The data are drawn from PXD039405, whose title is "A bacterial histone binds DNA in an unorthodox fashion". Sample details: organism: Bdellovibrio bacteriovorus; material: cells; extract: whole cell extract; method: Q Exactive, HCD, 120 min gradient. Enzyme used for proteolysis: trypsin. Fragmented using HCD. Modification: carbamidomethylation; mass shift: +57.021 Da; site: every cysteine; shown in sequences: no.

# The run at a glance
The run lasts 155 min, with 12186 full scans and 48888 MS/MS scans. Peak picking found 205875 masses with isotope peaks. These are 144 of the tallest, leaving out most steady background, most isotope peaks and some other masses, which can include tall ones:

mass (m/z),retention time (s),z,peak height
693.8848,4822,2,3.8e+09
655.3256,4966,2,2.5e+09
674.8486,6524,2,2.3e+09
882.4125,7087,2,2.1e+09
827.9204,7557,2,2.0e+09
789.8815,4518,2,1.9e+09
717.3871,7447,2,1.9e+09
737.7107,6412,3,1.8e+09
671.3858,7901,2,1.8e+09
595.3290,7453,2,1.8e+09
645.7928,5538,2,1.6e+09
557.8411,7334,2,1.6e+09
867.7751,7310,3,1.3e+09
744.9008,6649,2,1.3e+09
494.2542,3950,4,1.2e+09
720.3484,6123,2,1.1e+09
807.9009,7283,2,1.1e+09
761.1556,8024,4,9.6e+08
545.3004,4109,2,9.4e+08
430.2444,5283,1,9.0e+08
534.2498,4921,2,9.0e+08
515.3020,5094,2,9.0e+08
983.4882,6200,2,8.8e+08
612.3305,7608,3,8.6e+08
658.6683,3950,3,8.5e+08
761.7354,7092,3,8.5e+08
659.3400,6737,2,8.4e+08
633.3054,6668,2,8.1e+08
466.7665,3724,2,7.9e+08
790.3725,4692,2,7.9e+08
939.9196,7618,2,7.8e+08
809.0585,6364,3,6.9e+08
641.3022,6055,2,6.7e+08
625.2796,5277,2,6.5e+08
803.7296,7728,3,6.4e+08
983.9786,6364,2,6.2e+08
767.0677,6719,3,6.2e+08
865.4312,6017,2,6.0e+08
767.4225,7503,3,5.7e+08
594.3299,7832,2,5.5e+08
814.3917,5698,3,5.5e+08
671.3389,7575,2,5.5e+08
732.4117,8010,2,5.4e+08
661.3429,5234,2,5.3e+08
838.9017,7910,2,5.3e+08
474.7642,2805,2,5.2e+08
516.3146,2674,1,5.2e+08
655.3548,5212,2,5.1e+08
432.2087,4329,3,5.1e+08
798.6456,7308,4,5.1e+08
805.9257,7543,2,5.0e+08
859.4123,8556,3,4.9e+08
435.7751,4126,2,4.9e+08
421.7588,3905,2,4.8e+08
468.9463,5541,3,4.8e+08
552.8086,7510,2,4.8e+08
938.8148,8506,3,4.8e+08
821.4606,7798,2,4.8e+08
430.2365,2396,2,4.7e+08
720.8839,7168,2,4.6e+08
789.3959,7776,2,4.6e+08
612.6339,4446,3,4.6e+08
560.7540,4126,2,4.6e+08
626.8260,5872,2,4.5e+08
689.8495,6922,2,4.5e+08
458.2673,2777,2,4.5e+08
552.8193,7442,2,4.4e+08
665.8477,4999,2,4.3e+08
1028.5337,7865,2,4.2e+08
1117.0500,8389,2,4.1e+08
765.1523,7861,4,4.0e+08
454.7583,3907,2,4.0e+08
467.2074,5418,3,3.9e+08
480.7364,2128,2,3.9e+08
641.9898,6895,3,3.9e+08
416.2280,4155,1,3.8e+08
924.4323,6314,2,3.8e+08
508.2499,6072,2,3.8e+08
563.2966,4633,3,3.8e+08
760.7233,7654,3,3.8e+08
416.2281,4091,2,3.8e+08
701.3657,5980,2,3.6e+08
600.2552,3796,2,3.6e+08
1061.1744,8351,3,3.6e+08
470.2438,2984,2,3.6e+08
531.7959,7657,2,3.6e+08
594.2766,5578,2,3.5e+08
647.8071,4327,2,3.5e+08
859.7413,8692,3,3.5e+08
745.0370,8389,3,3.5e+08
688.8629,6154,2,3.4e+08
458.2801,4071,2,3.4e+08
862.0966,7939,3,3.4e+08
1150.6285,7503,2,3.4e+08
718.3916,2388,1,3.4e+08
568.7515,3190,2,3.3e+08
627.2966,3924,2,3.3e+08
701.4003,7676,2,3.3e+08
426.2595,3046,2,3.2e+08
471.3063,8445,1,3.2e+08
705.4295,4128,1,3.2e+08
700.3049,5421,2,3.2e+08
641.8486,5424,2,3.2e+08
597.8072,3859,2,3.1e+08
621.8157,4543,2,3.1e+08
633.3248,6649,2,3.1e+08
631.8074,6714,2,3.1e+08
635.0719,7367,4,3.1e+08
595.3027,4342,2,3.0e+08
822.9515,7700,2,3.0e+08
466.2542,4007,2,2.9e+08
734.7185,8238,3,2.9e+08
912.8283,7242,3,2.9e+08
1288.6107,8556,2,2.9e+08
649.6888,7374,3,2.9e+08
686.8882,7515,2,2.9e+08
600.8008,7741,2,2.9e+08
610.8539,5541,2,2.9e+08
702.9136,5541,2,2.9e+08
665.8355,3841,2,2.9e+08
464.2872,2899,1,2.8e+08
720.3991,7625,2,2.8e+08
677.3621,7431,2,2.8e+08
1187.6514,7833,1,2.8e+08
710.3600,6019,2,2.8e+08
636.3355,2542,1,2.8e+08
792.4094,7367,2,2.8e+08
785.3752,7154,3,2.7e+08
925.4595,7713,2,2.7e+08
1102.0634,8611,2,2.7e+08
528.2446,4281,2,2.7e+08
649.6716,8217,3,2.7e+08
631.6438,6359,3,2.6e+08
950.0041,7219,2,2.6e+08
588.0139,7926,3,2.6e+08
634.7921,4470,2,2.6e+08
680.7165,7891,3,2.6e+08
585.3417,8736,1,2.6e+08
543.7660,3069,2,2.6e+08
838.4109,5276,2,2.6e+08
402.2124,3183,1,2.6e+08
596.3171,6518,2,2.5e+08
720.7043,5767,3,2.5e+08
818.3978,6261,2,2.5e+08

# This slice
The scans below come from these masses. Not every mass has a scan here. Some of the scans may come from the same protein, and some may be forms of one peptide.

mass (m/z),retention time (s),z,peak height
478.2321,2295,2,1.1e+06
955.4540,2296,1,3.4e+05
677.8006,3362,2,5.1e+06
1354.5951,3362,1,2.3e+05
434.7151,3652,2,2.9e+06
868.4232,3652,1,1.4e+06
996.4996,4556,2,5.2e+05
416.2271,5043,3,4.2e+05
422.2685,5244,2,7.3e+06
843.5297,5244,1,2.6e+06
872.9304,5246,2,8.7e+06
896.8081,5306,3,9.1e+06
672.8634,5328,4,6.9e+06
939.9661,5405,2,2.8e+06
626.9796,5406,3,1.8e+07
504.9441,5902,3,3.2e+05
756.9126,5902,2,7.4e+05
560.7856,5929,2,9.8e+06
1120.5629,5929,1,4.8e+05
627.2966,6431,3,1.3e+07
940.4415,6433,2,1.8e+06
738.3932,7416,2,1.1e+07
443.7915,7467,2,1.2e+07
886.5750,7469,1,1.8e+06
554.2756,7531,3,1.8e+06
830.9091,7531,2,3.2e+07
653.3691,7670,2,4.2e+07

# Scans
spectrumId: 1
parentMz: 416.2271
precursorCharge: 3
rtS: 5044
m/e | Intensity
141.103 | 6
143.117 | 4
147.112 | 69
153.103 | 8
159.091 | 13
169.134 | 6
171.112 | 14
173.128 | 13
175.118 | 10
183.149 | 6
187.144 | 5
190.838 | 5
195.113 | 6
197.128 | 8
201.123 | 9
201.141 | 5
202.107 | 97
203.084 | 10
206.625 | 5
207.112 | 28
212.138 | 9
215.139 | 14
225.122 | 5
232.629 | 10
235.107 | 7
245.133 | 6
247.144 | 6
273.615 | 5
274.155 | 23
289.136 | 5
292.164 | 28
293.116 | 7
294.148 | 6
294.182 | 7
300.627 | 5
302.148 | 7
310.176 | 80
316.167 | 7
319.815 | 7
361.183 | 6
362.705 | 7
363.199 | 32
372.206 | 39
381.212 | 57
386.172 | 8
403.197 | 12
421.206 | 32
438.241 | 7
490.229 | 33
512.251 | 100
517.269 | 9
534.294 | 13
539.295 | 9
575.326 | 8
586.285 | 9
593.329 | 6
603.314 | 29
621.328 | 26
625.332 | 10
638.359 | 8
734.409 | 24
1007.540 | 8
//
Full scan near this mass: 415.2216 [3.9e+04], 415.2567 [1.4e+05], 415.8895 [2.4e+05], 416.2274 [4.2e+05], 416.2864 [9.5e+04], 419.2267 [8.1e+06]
Candidate: KYEISLMAYK as its M+1 isotope
Confidence: strong, 90%
Source protein: Probable O-linked GlcNAc transferase (Bd3840, Q6MGT2)
Peak annotations:
y4+ 512.25
y2+ 310.18
y1+ 147.11
y3+ 381.21
y3-H2O+ 363.20
b3+ 421.21
b5-H2O+ 603.31
int AY-CO 207.11
b2+ 292.16
b5+ 621.33
b6+ 734.41
b2-H2O+ 274.16
int IS-CO 173.13
b4+ 534.29
b3-H2O+ 403.20
int MA 203.08
y5+ 625.33
b4-NH3+ 517.27
int IS 201.12
int LMA 316.17
int AY 235.11
a5+ 593.33
int LM 245.13

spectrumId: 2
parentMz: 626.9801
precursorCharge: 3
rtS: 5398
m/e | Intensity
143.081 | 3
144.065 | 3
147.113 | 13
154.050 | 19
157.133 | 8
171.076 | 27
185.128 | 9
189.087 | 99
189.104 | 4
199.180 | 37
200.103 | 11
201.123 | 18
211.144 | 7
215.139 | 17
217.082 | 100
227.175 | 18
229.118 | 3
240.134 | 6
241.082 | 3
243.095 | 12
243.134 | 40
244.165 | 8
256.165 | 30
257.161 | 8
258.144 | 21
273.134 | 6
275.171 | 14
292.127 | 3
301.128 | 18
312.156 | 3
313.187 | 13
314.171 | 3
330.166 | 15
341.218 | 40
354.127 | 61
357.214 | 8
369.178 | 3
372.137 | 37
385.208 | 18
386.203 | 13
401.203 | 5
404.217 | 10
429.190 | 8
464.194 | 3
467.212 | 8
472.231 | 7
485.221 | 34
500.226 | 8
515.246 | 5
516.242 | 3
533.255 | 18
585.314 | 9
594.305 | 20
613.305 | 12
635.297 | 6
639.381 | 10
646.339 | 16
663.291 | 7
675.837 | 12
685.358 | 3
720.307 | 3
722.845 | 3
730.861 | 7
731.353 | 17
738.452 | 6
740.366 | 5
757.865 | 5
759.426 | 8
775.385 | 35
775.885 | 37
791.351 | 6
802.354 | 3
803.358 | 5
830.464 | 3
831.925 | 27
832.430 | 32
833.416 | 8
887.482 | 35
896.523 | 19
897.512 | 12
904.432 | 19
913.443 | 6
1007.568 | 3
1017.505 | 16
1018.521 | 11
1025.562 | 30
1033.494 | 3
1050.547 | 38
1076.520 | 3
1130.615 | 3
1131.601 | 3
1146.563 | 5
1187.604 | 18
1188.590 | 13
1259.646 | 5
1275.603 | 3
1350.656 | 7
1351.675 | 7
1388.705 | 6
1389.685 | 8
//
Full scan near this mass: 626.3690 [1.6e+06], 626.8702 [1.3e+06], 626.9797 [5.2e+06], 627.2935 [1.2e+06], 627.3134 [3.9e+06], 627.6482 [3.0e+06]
Candidate: SELAQYHYGALLEEQK
Confidence: very strong, 99%
Source protein: Probable O-linked GlcNAc transferase (Bd3840, Q6MGT2)
Peak annotations:
b2+ 217.08
a2+ 189.09
y9+ 1050.55
y13++ 13C 775.89
y8+ 887.48
y13++ 775.39
y14++ 13C 832.43
y14++ 831.93
y2-NH3+ 258.14
y10++ 594.31
y4+ 533.26
y10+ 1187.60
y12-NH3++ 731.35
y5+ 646.34
b3+ 330.17
y2+ 275.17
y1+ 147.11
y3-H2O+ 386.20
int LAQ 313.19
y11++ 675.84
y3+ 404.22
y6+ 759.43
y2-H2O+ 257.16
int AQYH 500.23
int QYH 429.19
y11+ 1350.66
y12-H2O++ 730.86
y4-H2O+ 515.25
b4+ 401.20
int YHY 464.19
y7+ 830.46
b3-H2O+ 312.16
int ELA 314.17
int YGA 292.13
Likely co-fragmented peptide: ILEGTVANLPPK [z=2] - b2+ 227.18, y2+ 244.17, y3+ 341.22, y6+ 639.38, y7+ 738.45, y9+ 896.52, y10+ 1025.56

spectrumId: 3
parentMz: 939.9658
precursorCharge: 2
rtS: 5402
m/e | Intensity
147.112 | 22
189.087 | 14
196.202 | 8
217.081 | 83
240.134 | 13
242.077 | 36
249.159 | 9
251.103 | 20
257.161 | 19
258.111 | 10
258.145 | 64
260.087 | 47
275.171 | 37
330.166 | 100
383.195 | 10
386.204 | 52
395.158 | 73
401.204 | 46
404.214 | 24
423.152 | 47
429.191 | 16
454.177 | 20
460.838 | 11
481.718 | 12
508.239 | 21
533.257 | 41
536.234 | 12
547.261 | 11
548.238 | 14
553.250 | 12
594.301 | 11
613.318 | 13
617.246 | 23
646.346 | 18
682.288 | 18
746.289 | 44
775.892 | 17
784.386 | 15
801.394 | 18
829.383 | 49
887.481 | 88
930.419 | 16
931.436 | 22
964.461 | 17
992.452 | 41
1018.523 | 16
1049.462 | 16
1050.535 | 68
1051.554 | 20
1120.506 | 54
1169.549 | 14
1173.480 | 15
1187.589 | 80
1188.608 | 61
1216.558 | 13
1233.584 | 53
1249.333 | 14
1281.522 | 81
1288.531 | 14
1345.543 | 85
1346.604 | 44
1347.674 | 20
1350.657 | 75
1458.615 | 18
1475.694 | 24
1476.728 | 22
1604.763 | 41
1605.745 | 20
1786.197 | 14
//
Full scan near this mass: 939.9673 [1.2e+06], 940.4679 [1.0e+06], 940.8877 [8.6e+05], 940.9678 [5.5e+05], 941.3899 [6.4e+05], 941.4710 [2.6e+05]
Same neutral mass as scan 2, at another charge and at about the same time. The peaks in common include that scan's y3+, y4+, y5+, y8+, y9+, y10+, y10++ and y11+.
Candidate: SELAQYHYGALLEEQK
Confidence: very strong, 99%
Source protein: Probable O-linked GlcNAc transferase (Bd3840, Q6MGT2)
Peak annotations:
b3+ 330.17
y8+ 887.48
b2+ 217.08
y10+ 1187.59
y11+ 1350.66
y9+ 1050.54
y2-NH3+ 258.15
b10+ 1120.51
b11+ 1233.58
y3-H2O+ 386.20
b7+ 829.38
b4+ 401.20
y4+ 533.26
b14+ 1604.76
b8+ 992.45
y2+ 275.17
b13+ 1475.69
y3+ 404.21
precursor-NH3++ 931.44
y1+ 147.11
y2-H2O+ 257.16
y5+ 646.35
b9+ 1049.46
a2+ 189.09
b11-NH3+ 1216.56
y10++ 594.30
b4-H2O+ 383.20
Likely co-fragmented peptide: GSDYIGDQDAIEYM[+15.9949]CK [z=2] - b3+ 260.09, b4+ 423.15, y3+ 454.18, b5+ 536.23, y5+ 746.29, y11+ 1345.54, y12+ 1458.62

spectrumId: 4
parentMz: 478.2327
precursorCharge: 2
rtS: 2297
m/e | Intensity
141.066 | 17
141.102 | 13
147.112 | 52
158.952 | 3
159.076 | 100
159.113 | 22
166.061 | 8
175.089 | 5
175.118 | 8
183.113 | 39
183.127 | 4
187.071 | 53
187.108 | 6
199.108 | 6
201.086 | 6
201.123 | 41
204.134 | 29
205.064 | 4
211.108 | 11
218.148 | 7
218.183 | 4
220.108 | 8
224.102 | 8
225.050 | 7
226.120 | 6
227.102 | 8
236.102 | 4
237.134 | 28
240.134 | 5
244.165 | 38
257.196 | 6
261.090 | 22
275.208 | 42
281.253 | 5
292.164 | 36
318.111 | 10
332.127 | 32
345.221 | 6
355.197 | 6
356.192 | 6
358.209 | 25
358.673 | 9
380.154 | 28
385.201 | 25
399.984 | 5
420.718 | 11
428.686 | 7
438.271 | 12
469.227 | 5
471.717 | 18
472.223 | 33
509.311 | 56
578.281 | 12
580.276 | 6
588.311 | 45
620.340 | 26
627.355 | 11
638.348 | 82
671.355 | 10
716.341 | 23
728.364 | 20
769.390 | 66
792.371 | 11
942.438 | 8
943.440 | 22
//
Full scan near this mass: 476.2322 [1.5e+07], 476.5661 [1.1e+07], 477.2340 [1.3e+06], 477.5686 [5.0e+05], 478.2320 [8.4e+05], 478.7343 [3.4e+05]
Candidate: DAMEAYKK
Confidence: very strong, 99%
Source protein: Probable O-linked GlcNAc transferase (Bd3840, Q6MGT2)
Peak annotations:
a2+ 159.08
y5+ 638.35
y6+ 769.39
y4+ 509.31
b2+ 187.07
y1+ 147.11
y2+ 275.21
int YK 292.16
int AME 332.13
y5-H2O+ 620.34
y6++ 385.20
int ME 261.09
y3+ 438.27
y7++ 420.72
b3+ 318.11
int EA 201.09
y2-H2O+ 257.20
precursor-H2O++ 469.23

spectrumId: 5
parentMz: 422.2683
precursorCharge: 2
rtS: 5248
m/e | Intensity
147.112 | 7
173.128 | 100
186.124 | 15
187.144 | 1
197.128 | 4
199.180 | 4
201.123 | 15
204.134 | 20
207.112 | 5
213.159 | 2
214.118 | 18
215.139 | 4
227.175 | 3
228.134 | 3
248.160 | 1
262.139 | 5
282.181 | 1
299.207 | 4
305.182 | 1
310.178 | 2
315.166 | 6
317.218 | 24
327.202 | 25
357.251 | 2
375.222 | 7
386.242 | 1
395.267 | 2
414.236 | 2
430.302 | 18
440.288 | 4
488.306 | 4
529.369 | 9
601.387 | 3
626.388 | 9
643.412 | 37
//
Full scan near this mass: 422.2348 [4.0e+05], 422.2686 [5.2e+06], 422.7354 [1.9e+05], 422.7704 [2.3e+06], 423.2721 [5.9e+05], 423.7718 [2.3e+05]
Candidate: SLNVLLGK
Confidence: very strong, 99%
Source protein: Probable O-linked GlcNAc transferase (Bd3840, Q6MGT2)
Peak annotations:
a2+ 173.13
y6+ 643.41
int LNV 327.20
y3+ 317.22
y2+ 204.13
y4+ 430.30
int NV 214.12
y2-H2O+ 186.12
b2+ 201.12
y5+ 529.37
y6-NH3+ 626.39
y1+ 147.11
b3+ 315.17
int LL-CO 199.18
y3-H2O+ 299.21
int LNVL 440.29
int LN 228.13
int LL 227.18
int VL 213.16
b4+ 414.24
a4+ 386.24

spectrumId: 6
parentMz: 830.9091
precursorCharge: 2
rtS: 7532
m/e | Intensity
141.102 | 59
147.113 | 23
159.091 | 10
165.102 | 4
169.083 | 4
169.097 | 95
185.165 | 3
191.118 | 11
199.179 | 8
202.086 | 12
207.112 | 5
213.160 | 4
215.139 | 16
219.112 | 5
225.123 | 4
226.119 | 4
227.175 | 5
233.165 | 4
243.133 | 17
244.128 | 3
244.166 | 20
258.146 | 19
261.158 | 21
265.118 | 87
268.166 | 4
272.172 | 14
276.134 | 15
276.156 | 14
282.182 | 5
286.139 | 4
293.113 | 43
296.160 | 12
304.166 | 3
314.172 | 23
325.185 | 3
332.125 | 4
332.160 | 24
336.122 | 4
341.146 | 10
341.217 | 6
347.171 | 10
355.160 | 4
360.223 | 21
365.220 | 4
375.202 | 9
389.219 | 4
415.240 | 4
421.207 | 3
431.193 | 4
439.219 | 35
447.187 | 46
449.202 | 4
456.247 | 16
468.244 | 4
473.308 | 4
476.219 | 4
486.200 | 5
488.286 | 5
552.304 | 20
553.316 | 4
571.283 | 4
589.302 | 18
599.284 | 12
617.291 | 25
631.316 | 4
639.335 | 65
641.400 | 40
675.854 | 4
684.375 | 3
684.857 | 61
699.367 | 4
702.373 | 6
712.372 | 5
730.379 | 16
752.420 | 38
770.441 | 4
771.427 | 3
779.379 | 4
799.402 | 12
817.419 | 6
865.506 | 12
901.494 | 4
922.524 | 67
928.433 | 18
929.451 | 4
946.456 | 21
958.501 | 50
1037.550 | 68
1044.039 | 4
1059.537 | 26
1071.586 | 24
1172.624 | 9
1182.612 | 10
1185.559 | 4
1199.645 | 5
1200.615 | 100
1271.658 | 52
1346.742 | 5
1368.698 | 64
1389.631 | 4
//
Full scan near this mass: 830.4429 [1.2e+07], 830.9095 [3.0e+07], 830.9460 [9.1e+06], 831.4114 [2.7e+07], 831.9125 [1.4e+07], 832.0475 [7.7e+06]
Candidate: YEPAYDGLISLYEK
Confidence: very strong, 99%
Source protein: Probable O-linked GlcNAc transferase (Bd3840, Q6MGT2)
Peak annotations:
y10+ 1200.62
int PA 169.10
a2+ 265.12
y9+ 1037.55
y8+ 922.52
y5+ 639.34
y12+ 1368.70
y12++ 684.86
int PA-CO 141.10
y11+ 1271.66
int PAYD 447.19
b2+ 293.11
y6+ 752.42
y3+ 439.22
int PAYDGL 617.29
int PAY 332.16
y1+ 147.11
y4+ 552.30
y2-H2O+ 258.15
y2+ 276.16
y7+ 865.51
y10-H2O+ 1182.61
int LI-CO 199.18
int LI 227.18
int YDGL 449.20
int DGL 286.14
int YDG 336.12
y12-H2O++ 675.85
y3-H2O+ 421.21

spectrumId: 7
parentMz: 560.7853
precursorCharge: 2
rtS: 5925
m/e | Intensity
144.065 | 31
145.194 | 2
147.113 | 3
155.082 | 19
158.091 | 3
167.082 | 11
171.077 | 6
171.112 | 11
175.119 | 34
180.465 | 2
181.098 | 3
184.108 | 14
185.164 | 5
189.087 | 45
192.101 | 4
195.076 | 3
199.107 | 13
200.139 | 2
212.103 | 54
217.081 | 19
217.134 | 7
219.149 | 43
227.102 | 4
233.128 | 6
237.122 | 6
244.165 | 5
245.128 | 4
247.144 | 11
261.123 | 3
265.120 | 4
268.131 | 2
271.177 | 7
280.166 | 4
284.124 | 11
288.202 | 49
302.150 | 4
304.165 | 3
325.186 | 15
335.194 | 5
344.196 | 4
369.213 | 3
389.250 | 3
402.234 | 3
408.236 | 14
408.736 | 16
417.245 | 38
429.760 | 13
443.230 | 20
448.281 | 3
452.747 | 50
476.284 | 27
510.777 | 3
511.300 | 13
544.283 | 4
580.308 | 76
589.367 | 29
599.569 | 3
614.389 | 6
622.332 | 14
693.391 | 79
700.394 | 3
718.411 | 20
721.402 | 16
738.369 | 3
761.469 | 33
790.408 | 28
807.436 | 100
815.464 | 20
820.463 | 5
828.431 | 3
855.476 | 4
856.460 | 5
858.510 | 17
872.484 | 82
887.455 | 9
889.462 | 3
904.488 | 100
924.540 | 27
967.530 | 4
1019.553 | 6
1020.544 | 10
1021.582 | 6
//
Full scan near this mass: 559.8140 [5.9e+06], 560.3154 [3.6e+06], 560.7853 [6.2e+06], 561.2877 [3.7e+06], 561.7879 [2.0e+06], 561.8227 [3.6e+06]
Candidate: DTPNLYELR
Confidence: very strong, 99%
Source protein: Probable O-linked GlcNAc transferase (Bd3840, Q6MGT2)
Peak annotations:
y7+ 904.49
y6+ 807.44
y5+ 693.39
y4+ 580.31
int PN 212.10
y7++ 452.75
y2+ 288.20
a2+ 189.09
y3+ 417.25
y1+ 175.12
y6-NH3+ 790.41
b2+ 217.08
int PNL 325.19
int PN-CO 184.11
int TP 199.11
int TP-CO 171.11
y7-NH3+ 887.46
y2-NH3+ 271.18
int TP-H2O 181.10
y1-NH3+ 158.09
Likely co-fragmented peptide: VFGPELSTLR [z=2] - b2+ 247.14, b3+ 304.17, y3+ 389.25, y4+ 476.28, y5+ 589.37, y6+ 718.41, y7+ 815.46, y8+ 872.48, y9+ 1019.55

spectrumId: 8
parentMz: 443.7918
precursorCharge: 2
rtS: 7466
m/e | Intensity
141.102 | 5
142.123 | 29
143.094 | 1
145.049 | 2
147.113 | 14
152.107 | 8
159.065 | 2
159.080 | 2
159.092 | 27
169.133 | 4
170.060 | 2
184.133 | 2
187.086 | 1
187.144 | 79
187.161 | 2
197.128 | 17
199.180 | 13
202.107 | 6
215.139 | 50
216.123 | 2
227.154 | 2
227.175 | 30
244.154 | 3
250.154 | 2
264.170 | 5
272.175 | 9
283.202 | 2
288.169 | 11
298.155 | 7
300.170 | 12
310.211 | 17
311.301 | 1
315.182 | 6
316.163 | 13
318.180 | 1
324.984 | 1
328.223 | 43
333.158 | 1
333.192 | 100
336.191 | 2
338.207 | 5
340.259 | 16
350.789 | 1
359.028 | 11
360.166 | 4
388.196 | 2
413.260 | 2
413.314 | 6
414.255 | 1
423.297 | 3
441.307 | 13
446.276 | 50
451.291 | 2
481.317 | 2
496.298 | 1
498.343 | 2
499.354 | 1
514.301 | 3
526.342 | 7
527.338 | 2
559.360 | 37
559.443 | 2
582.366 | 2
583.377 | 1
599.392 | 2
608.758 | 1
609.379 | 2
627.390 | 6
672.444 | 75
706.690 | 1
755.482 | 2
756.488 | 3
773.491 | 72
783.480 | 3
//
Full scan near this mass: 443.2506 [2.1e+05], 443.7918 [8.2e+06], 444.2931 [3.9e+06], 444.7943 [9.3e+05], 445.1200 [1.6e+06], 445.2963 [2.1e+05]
Candidate: ITLLLWK
Confidence: very strong, 99%
Source protein: Probable O-linked GlcNAc transferase (Bd3840, Q6MGT2)
Peak annotations:
y2+ 333.19
a2+ 187.14
y5+ 672.44
y6+ 773.49
b2+ 215.14
y3+ 446.28
b3+ 328.22
y4+ 559.36
int LL 227.18
imm(W) 159.09
b2-H2O+ 197.13
b3-H2O+ 310.21
int LLL 340.26
y1+ 147.11
b4+ 441.31
y2-NH3+ 316.16
int LL-CO 199.18
int LW 300.17
int LW-CO 272.18
int LLLW 526.34
y2-H2O+ 315.18
a4+ 413.31
b4-H2O+ 423.30
y6-H2O+ 755.48

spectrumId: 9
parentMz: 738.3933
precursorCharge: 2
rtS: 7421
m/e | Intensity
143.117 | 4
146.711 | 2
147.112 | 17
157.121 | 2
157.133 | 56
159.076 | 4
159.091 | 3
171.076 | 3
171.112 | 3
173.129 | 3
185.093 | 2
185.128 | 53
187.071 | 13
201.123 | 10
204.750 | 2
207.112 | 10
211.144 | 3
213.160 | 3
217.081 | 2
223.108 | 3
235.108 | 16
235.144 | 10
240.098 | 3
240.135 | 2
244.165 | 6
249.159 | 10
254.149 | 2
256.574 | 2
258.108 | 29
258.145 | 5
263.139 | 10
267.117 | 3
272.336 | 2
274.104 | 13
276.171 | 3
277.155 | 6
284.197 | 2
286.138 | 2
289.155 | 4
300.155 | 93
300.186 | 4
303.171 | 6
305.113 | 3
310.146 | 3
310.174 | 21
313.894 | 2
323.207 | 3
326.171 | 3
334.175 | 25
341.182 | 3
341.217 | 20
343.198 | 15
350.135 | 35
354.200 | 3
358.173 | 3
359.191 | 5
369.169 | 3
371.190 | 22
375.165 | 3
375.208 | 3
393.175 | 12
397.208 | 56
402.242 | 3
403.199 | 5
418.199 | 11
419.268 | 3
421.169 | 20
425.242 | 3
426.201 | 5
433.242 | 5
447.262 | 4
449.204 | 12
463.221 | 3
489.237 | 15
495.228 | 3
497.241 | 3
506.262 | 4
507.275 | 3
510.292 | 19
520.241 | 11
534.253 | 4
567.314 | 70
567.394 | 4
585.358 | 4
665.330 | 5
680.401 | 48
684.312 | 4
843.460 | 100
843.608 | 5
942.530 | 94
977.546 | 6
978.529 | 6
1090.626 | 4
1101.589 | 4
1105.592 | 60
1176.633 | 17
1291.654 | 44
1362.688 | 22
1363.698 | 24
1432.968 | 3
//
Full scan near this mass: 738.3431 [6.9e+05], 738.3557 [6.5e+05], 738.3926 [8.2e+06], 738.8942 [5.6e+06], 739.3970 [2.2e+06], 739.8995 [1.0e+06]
Candidate: IADAYVYLGLSYK
Confidence: very strong, 99%
Source protein: Probable O-linked GlcNAc transferase (Bd3840, Q6MGT2)
Peak annotations:
y7+ 843.46
y8+ 942.53
b3+ 300.16
y5+ 567.31
y9+ 1105.59
a2+ 157.13
y3+ 397.21
b2+ 185.13
y6+ 680.40
y11+ 1291.65
int DAY 350.14
int ADA 258.11
int AYV 334.18
y12+ 13C 1363.70
b4+ 371.19
y12+ 1362.69
y2+ 310.17
int ADAY 421.17
y4+ 510.29
y10+ 1176.63
y1+ 147.11
int AY 235.11
a4+ 343.20
int AD 187.07
int DAYV 449.20
int YV-CO 235.14
int LS 201.12
int YV 263.14
int YL-CO 249.16
int AY-CO 207.11
int YL 277.16
int GLS 258.15
int VYLG 433.24
int YVY 426.20
a5+ 506.26
b5+ 534.25
int AD-CO 159.08
int LG-CO 143.12
int YLGL 447.26
int AYVY 497.24
int LG 171.11
int LS-CO 173.13
int LGL 284.20
int GLS-H2O 240.14

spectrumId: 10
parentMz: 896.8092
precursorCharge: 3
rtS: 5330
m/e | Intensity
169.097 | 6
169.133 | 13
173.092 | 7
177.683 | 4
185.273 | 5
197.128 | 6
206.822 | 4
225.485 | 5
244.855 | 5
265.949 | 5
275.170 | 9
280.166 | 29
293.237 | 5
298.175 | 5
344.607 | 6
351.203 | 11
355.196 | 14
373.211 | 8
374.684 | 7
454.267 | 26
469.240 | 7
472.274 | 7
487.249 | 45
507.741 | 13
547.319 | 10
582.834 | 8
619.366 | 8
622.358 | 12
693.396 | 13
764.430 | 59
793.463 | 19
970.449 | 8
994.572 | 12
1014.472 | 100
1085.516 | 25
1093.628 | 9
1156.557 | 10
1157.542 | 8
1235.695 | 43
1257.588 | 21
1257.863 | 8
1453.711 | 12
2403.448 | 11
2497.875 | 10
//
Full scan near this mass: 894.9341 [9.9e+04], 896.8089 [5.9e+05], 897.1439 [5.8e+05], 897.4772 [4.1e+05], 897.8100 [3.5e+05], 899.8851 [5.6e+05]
Candidate: TAVTVPKPEAVAAPVTAAPAEETPDQK
Confidence: very strong, 99%
Source protein: Probable O-linked GlcNAc transferase (Bd3840, Q6MGT2)
Peak annotations:
y9+ 1014.47
y4+ 487.25
b13+ 1235.70
int TVP-H2O 280.17
b5-H2O+ 454.27
y10+ 1085.52
y12+ 1257.59
b17-H2O++ 793.46
b4-H2O+ 355.20
y9++ 507.74
int VP-CO 169.13
int PKPEAV 622.36
b10+ 994.57
y14+ 1453.71
y11+ 1156.56
b11++ 547.32
b11+ 1093.63
y2+ 275.17
b4+ 373.21
b12++ 582.83
b5+ 472.27
y4-H2O+ 469.24
b2+ 173.09
int VP 197.13
int AP 169.10
int TVP 298.18

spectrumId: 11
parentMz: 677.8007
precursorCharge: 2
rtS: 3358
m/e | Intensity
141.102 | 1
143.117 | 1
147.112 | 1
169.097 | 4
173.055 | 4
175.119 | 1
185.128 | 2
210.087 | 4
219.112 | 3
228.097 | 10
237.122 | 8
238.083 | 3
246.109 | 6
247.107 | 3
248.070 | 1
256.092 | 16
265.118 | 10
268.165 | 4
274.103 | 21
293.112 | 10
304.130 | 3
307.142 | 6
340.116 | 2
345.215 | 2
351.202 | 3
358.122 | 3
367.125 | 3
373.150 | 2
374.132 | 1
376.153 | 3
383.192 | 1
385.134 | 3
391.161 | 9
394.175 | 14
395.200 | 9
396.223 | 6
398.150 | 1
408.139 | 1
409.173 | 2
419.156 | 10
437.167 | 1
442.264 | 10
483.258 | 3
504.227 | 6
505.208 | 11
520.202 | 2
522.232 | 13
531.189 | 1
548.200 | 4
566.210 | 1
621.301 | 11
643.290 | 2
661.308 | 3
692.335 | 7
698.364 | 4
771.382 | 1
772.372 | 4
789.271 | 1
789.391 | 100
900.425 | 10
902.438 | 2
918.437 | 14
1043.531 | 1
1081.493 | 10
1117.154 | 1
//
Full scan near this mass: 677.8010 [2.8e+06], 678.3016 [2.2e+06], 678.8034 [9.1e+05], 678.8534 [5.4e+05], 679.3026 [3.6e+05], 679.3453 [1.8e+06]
Candidate: DGTYEPAVQSCK
Confidence: very strong, 99%
Source protein: Probable O-linked GlcNAc transferase (Bd3840, Q6MGT2)
Peak annotations:
y7+ 789.39
b3+ 274.10
b3-H2O+ 256.09
y8+ 918.44
y3+ 394.18
y4+ 522.23
y5+ 621.30
y4-NH3+ 505.21
y8-H2O+ 900.43
int TY 265.12
y9+ 1081.49
b4-H2O+ 419.16
int YE 293.11
y7++ 395.20
int TY-CO 237.12
y6+ 692.34
y2+ 307.14
int PAVQ 396.22
a3+ 246.11
y4-H2O+ 504.23
int PA 169.10
y7-NH3+ 772.37
int PAV 268.17
b5-H2O+ 548.20
b2+ 173.06
int TY-H2O 247.11
int PAVQS 483.26
a4+ 409.17
b4+ 437.17
y1+ 147.11
y7-H2O+ 771.38
int SC 248.07
b5+ 566.21
int PA-CO 141.10

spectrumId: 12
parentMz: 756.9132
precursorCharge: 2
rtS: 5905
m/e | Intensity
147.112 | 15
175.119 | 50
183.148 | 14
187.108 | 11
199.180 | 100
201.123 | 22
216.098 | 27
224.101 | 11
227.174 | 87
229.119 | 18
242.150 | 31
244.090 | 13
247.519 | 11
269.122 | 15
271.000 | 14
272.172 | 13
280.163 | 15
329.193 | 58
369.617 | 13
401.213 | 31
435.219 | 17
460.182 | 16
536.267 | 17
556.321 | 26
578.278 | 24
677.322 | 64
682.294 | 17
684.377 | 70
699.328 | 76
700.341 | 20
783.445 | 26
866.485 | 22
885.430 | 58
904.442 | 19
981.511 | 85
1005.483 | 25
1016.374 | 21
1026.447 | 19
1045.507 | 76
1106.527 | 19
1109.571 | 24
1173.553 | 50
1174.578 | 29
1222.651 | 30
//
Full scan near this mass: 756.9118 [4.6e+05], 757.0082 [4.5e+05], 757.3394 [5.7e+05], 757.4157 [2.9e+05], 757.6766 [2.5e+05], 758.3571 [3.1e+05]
Candidate: ILLQDM[+15.9949]VQNIGPR
Confidence: very strong, 99%
Source protein: Probable O-linked GlcNAc transferase (Bd3840, Q6MGT2)
Peak annotations:
a2+ 199.18
b2+ 227.17
y9-CH4SO+ 981.51
y9+ 1045.51
y6+ 684.38
y3+ 329.19
y1+ 175.12
y10+ 1173.55
int LQ 242.15
y11-CH4SO+ 1222.65
int QD-CO 216.10
y5+ 556.32
y7+ 783.45
y10-CH4SO+ 1109.57
y10-H2O++ 578.28
y8-CH4SO+ 866.49
int QD 244.09
y2+ 272.17

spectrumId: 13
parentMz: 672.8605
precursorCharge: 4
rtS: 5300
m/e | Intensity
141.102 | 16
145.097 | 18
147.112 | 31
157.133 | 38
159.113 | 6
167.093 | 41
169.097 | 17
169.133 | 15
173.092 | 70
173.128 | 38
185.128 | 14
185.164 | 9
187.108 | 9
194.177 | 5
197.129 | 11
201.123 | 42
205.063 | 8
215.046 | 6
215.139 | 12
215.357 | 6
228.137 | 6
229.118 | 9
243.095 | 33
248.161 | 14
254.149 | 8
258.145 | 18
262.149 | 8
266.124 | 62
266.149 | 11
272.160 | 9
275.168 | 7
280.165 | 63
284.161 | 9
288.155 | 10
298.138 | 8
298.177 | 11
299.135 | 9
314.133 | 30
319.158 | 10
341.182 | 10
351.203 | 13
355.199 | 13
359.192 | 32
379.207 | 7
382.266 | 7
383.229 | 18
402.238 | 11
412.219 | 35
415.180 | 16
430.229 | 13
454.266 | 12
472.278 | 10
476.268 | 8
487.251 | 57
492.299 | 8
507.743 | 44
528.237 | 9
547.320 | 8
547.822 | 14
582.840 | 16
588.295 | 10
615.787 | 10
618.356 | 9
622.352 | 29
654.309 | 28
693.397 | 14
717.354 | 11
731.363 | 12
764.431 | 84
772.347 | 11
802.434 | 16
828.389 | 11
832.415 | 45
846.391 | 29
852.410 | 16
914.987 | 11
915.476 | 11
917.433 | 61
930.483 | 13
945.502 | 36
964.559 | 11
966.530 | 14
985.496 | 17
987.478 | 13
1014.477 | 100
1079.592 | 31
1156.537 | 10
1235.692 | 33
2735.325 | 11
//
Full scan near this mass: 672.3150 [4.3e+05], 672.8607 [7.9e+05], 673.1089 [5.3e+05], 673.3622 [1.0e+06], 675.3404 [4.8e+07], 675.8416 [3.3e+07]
The same neutral mass as scan 10, at another charge and at about the same time. Shared peaks include that scan's b11++, b12++, b13+, y2+, y4+, y9+, y9++ and y11+.
Candidate: TAVTVPKPEAVAAPVTAAPAEETPDQK
Confidence: very strong, 99%
Source protein: Probable O-linked GlcNAc transferase (Bd3840, Q6MGT2)
Peak annotations:
y9+ 1014.48
b2+ 173.09
int TVP-H2O 280.17
y8+ 917.43
y4+ 487.25
y9++ 507.74
b13+ 1235.69
y1+ 147.11
int TPD 314.13
y7+ 846.39
y2-NH3+ 258.15
a2+ 145.10
y7-NH3++ 415.18
b12++ 582.84
b4-H2O+ 355.20
y20-H2O++ 987.48
b5-H2O+ 454.27
int TVP 298.18
y6+ 717.35
y7-H2O+ 828.39
y5+ 588.30
y11+ 1156.54
int TAAP 341.18
b5+ 472.28
b13++ 618.36
b3+ 272.16
int PEA 298.14
b3-H2O+ 254.15
b11++ 547.32
y2+ 275.17

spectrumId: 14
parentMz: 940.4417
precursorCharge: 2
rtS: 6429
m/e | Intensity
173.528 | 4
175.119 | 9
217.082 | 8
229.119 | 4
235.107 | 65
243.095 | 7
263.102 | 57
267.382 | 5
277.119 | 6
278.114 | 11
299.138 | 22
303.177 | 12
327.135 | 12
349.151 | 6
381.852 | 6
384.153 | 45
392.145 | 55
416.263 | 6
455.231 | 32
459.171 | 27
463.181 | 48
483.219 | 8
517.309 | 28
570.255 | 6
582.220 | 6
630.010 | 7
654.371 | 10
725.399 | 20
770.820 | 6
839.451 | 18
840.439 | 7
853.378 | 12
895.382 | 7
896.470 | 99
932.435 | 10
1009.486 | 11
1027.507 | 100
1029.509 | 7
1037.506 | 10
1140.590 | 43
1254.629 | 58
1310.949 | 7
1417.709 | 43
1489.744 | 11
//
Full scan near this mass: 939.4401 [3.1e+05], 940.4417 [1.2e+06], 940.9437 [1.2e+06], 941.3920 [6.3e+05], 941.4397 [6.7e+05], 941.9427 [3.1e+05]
Candidate: DFEAYNLMGNAHTLQR
Confidence: very strong, 99%
Source protein: Probable O-linked GlcNAc transferase (Bd3840, Q6MGT2)
Peak annotations:
y9+ 1027.51
y8+ 896.47
a2+ 235.11
y11+ 1254.63
b2+ 263.10
b3+ 392.15
b4+ 463.18
y10+ 1140.59
y12+ 1417.71
y4+ 517.31
y6+ 725.40
y7+ 839.45
b7+ 853.38
y2+ 303.18
y9-H2O+ 1009.49
int YN 278.11
y5+ 654.37
y1+ 175.12
y3+ 416.26
int FE 277.12
int AYN 349.15

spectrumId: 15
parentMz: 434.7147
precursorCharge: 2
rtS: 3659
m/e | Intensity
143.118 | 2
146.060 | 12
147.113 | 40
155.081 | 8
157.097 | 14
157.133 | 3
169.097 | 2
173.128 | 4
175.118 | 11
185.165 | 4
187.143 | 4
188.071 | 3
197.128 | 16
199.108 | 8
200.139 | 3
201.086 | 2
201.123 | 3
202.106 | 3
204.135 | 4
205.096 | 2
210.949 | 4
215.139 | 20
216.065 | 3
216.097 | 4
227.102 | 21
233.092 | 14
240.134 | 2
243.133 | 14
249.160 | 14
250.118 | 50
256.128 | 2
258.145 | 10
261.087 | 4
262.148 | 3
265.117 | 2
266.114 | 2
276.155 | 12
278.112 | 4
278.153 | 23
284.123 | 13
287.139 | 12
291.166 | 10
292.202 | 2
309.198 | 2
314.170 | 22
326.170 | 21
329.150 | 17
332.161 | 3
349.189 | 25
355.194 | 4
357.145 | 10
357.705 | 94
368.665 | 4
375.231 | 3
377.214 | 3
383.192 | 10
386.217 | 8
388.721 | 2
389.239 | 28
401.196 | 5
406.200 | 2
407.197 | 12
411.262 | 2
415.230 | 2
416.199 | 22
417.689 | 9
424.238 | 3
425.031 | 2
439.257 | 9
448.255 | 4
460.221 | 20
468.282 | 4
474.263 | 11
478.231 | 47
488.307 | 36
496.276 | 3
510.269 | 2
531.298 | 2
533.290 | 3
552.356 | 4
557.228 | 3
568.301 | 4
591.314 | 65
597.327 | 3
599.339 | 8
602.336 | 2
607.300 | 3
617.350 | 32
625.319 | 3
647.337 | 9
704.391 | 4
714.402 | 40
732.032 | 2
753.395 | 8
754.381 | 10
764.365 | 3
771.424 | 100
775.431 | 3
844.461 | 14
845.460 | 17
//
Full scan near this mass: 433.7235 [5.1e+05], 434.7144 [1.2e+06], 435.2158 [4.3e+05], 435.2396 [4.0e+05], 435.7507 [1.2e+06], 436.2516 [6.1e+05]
Candidate: NYIEAMK
Confidence: very strong, 99%
Source protein: Probable O-linked GlcNAc transferase (Bd3840, Q6MGT2)
Peak annotations:
y5+ 591.31
a2+ 250.12
y4+ 478.23
y1+ 147.11
y3+ 349.19
y2+ 278.15
int IEA 314.17
y4-H2O+ 460.22
y6+ 754.38
b2+ 278.11
b2-NH3+ 261.09
y3-NH3+ 332.16

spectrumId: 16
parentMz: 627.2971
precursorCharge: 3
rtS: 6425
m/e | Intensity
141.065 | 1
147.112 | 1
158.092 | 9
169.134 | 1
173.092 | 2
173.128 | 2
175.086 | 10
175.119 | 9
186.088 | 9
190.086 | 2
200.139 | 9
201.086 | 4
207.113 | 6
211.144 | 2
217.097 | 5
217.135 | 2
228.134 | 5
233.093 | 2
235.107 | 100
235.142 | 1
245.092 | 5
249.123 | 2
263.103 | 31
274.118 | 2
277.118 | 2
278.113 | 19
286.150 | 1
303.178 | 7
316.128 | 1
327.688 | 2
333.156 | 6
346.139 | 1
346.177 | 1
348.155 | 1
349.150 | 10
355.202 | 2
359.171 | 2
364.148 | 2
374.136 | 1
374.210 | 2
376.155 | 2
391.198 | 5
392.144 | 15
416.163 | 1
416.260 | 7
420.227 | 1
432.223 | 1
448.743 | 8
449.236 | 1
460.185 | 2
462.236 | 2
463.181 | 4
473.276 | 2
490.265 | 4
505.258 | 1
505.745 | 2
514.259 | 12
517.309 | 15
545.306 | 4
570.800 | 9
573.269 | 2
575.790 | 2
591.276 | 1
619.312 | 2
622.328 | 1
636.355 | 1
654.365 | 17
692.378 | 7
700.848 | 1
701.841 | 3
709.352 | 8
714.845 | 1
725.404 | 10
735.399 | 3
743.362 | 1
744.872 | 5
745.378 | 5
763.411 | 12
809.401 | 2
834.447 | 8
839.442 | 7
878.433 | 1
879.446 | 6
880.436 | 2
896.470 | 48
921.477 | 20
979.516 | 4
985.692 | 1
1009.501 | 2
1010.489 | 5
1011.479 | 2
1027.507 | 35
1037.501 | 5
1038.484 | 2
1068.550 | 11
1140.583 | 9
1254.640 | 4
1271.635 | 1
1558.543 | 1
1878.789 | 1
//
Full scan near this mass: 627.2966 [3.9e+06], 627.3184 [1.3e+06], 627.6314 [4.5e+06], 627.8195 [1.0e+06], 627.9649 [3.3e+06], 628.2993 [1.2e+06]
Same neutral mass as scan 14, at another charge and at about the same time. Shared peaks include that scan's y4+, y5+, y6+, y7+, y8+, y9+, y10+ and y11+.
Candidate: DFEAYNLMGNAHTLQR
Confidence: very strong, 99%
Source protein: Probable O-linked GlcNAc transferase (Bd3840, Q6MGT2)
Peak annotations:
a2+ 235.11
y8+ 896.47
y9+ 1027.51
b2+ 263.10
int YN 278.11
y5+ 654.37
b3+ 392.14
y4+ 517.31
y9++ 514.26
y6+ 725.40
int AYN 349.15
y10++ 570.80
y1-NH3+ 158.09
y10+ 1140.58
int NL-CO 200.14
y1+ 175.12
y8++ 448.74
y12++ 709.35
y7+ 839.44
y3+ 416.26
y2+ 303.18
y8-NH3+ 879.45
int NL 228.13
y13++ 13C 745.38
y9-NH3+ 1010.49
b2-H2O+ 245.09
int YNL 391.20
y13++ 744.87
b4+ 463.18
y11+ 1254.64
int EA 201.09
int EA-CO 173.09
int AYNL 462.24
y11-NH3++ 619.31
y9-H2O+ 1009.50
y14++ 809.40
y5++ 327.69
int FE 277.12
a3+ 364.15
int FE-CO 249.12
y9-NH3++ 505.75
int NLM 359.17
y7++ 420.23
b3-H2O+ 374.14
y9-H2O++ 505.26
int FEA 348.16
y12-NH3++ 700.85
y5-H2O+ 636.36
y2-NH3+ 286.15
Likely co-fragmented peptide: NAFSAAFLEQR [z=2] - b2+ 186.09, b3+ 333.16, y4+ 545.31, y6+ 763.41, y7+ 834.45, y8+ 921.48, y9+ 1068.55

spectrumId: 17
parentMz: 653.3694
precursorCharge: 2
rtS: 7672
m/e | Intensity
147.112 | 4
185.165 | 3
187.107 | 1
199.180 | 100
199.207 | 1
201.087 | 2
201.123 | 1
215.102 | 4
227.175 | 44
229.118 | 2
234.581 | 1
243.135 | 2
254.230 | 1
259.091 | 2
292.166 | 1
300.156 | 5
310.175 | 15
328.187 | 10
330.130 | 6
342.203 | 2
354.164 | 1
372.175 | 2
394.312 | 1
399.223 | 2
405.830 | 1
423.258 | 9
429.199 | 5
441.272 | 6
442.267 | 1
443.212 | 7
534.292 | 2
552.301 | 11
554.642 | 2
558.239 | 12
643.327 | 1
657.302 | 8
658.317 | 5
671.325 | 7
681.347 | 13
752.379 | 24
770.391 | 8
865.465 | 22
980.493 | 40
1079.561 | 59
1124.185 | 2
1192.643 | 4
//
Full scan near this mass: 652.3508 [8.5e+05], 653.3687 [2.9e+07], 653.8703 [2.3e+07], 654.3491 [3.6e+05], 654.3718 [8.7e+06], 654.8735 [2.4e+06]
Candidate: LIVDLAEELYK
Confidence: very strong, 99%
Source protein: Probable O-linked GlcNAc transferase (Bd3840, Q6MGT2)
Peak annotations:
a2+ 199.18
y9+ 1079.56
b2+ 227.18
y8+ 980.49
y6+ 752.38
y7+ 865.47
y2+ 310.18
y5+ 681.35
y4+ 552.30
int IVD 328.19
y3+ 423.26
int LAEE 443.21
int AEE 330.13
b4+ 441.27
int DLA 300.16
int DLAE 429.20
y1+ 147.11
int VD 215.10
y10+ 1192.64
int AE 201.09
int EEL 372.18
int DL 229.12
y4-H2O+ 534.29
int VDLA 399.22
int EE 259.09
int EL 243.14
int EEL-H2O 354.16
int VD-CO 187.11
y2-H2O+ 292.17
int DL-CO 201.12

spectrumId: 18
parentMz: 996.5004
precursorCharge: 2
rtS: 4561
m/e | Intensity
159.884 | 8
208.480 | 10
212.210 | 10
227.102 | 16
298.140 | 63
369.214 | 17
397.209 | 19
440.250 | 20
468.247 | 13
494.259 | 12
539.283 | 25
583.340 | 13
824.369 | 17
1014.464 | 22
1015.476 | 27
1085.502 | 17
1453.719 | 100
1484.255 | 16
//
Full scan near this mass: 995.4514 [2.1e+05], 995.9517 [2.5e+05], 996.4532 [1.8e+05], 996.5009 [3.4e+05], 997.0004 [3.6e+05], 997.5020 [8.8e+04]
Relative to scan 10, this peptide measures about 696.42 Da lighter. The peaks in common include that scan's y9+, y10+ and y14+. Shifted by that mass: scan 10's b11+ to 397.21 (b4+ here), b13+ to 539.28 (b6+ here).
Candidate: PEAVAAPVTAAPAEETPDQK
Confidence: strong, 90%
Source protein: Probable O-linked GlcNAc transferase (Bd3840, Q6MGT2)
Peak annotations:
y14+ 1453.72
b3+ 298.14
y9+ 13C 1015.48
b6+ 539.28
y9+ 1014.46
a5+ 440.25
b4+ 397.21
a4+ 369.21
y10+ 1085.50
b2+ 227.10
b5+ 468.25

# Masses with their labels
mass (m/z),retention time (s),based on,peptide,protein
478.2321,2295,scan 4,DAMEAYKK,Probable O-linked GlcNAc transferase (Q6MGT2)
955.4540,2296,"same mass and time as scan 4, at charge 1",DAMEAYKK,Probable O-linked GlcNAc transferase (Q6MGT2)
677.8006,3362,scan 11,DGTYEPAVQSCK,Probable O-linked GlcNAc transferase (Q6MGT2)
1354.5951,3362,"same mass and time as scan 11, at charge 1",DGTYEPAVQSCK,Probable O-linked GlcNAc transferase (Q6MGT2)
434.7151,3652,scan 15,NYIEAMK,Probable O-linked GlcNAc transferase (Q6MGT2)
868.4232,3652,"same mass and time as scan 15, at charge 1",NYIEAMK,Probable O-linked GlcNAc transferase (Q6MGT2)
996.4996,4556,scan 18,PEAVAAPVTAAPAEETPDQK,Probable O-linked GlcNAc transferase (Q6MGT2)
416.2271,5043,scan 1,KYEISLMAYK as its M+1 isotope,Probable O-linked GlcNAc transferase (Q6MGT2)
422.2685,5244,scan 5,SLNVLLGK,Probable O-linked GlcNAc transferase (Q6MGT2)
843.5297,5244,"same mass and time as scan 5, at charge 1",SLNVLLGK,Probable O-linked GlcNAc transferase (Q6MGT2)
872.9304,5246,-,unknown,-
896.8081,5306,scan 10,TAVTVPKPEAVAAPVTAAPAEETPDQK,Probable O-linked GlcNAc transferase (Q6MGT2)
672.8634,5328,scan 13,TAVTVPKPEAVAAPVTAAPAEETPDQK,Probable O-linked GlcNAc transferase (Q6MGT2)
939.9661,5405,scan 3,SELAQYHYGALLEEQK,Probable O-linked GlcNAc transferase (Q6MGT2)
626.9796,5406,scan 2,SELAQYHYGALLEEQK,Probable O-linked GlcNAc transferase (Q6MGT2)
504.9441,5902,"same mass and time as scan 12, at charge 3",ILLQDM[+15.9949]VQNIGPR,Probable O-linked GlcNAc transferase (Q6MGT2)
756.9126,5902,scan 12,ILLQDM[+15.9949]VQNIGPR,Probable O-linked GlcNAc transferase (Q6MGT2)
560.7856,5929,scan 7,DTPNLYELR,Probable O-linked GlcNAc transferase (Q6MGT2)
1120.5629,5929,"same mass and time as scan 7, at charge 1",DTPNLYELR,Probable O-linked GlcNAc transferase (Q6MGT2)
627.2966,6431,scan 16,DFEAYNLMGNAHTLQR,Probable O-linked GlcNAc transferase (Q6MGT2)
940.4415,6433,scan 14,DFEAYNLMGNAHTLQR,Probable O-linked GlcNAc transferase (Q6MGT2)
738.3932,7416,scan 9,IADAYVYLGLSYK,Probable O-linked GlcNAc transferase (Q6MGT2)
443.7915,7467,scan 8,ITLLLWK,Probable O-linked GlcNAc transferase (Q6MGT2)
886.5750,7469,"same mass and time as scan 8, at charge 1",ITLLLWK,Probable O-linked GlcNAc transferase (Q6MGT2)
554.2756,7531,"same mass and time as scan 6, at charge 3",YEPAYDGLISLYEK,Probable O-linked GlcNAc transferase (Q6MGT2)
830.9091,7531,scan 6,YEPAYDGLISLYEK,Probable O-linked GlcNAc transferase (Q6MGT2)
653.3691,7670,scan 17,LIVDLAEELYK,Probable O-linked GlcNAc transferase (Q6MGT2)

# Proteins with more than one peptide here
- Scans 1, 2, 3, 4, 5, 6, 7, 8, 9, 10, 11, 12, 13, 14, 15, 16, 17 and 18: 15 peptides of Probable O-linked GlcNAc transferase (Bd3840, Q6MGT2). These scans cover residues 99-125, 142-152, 159-165, 194-201, 205-220, 224-231, 239-252, 254-275, 289-300, 309-321, 343-365 and 393-402 of its 443 residues.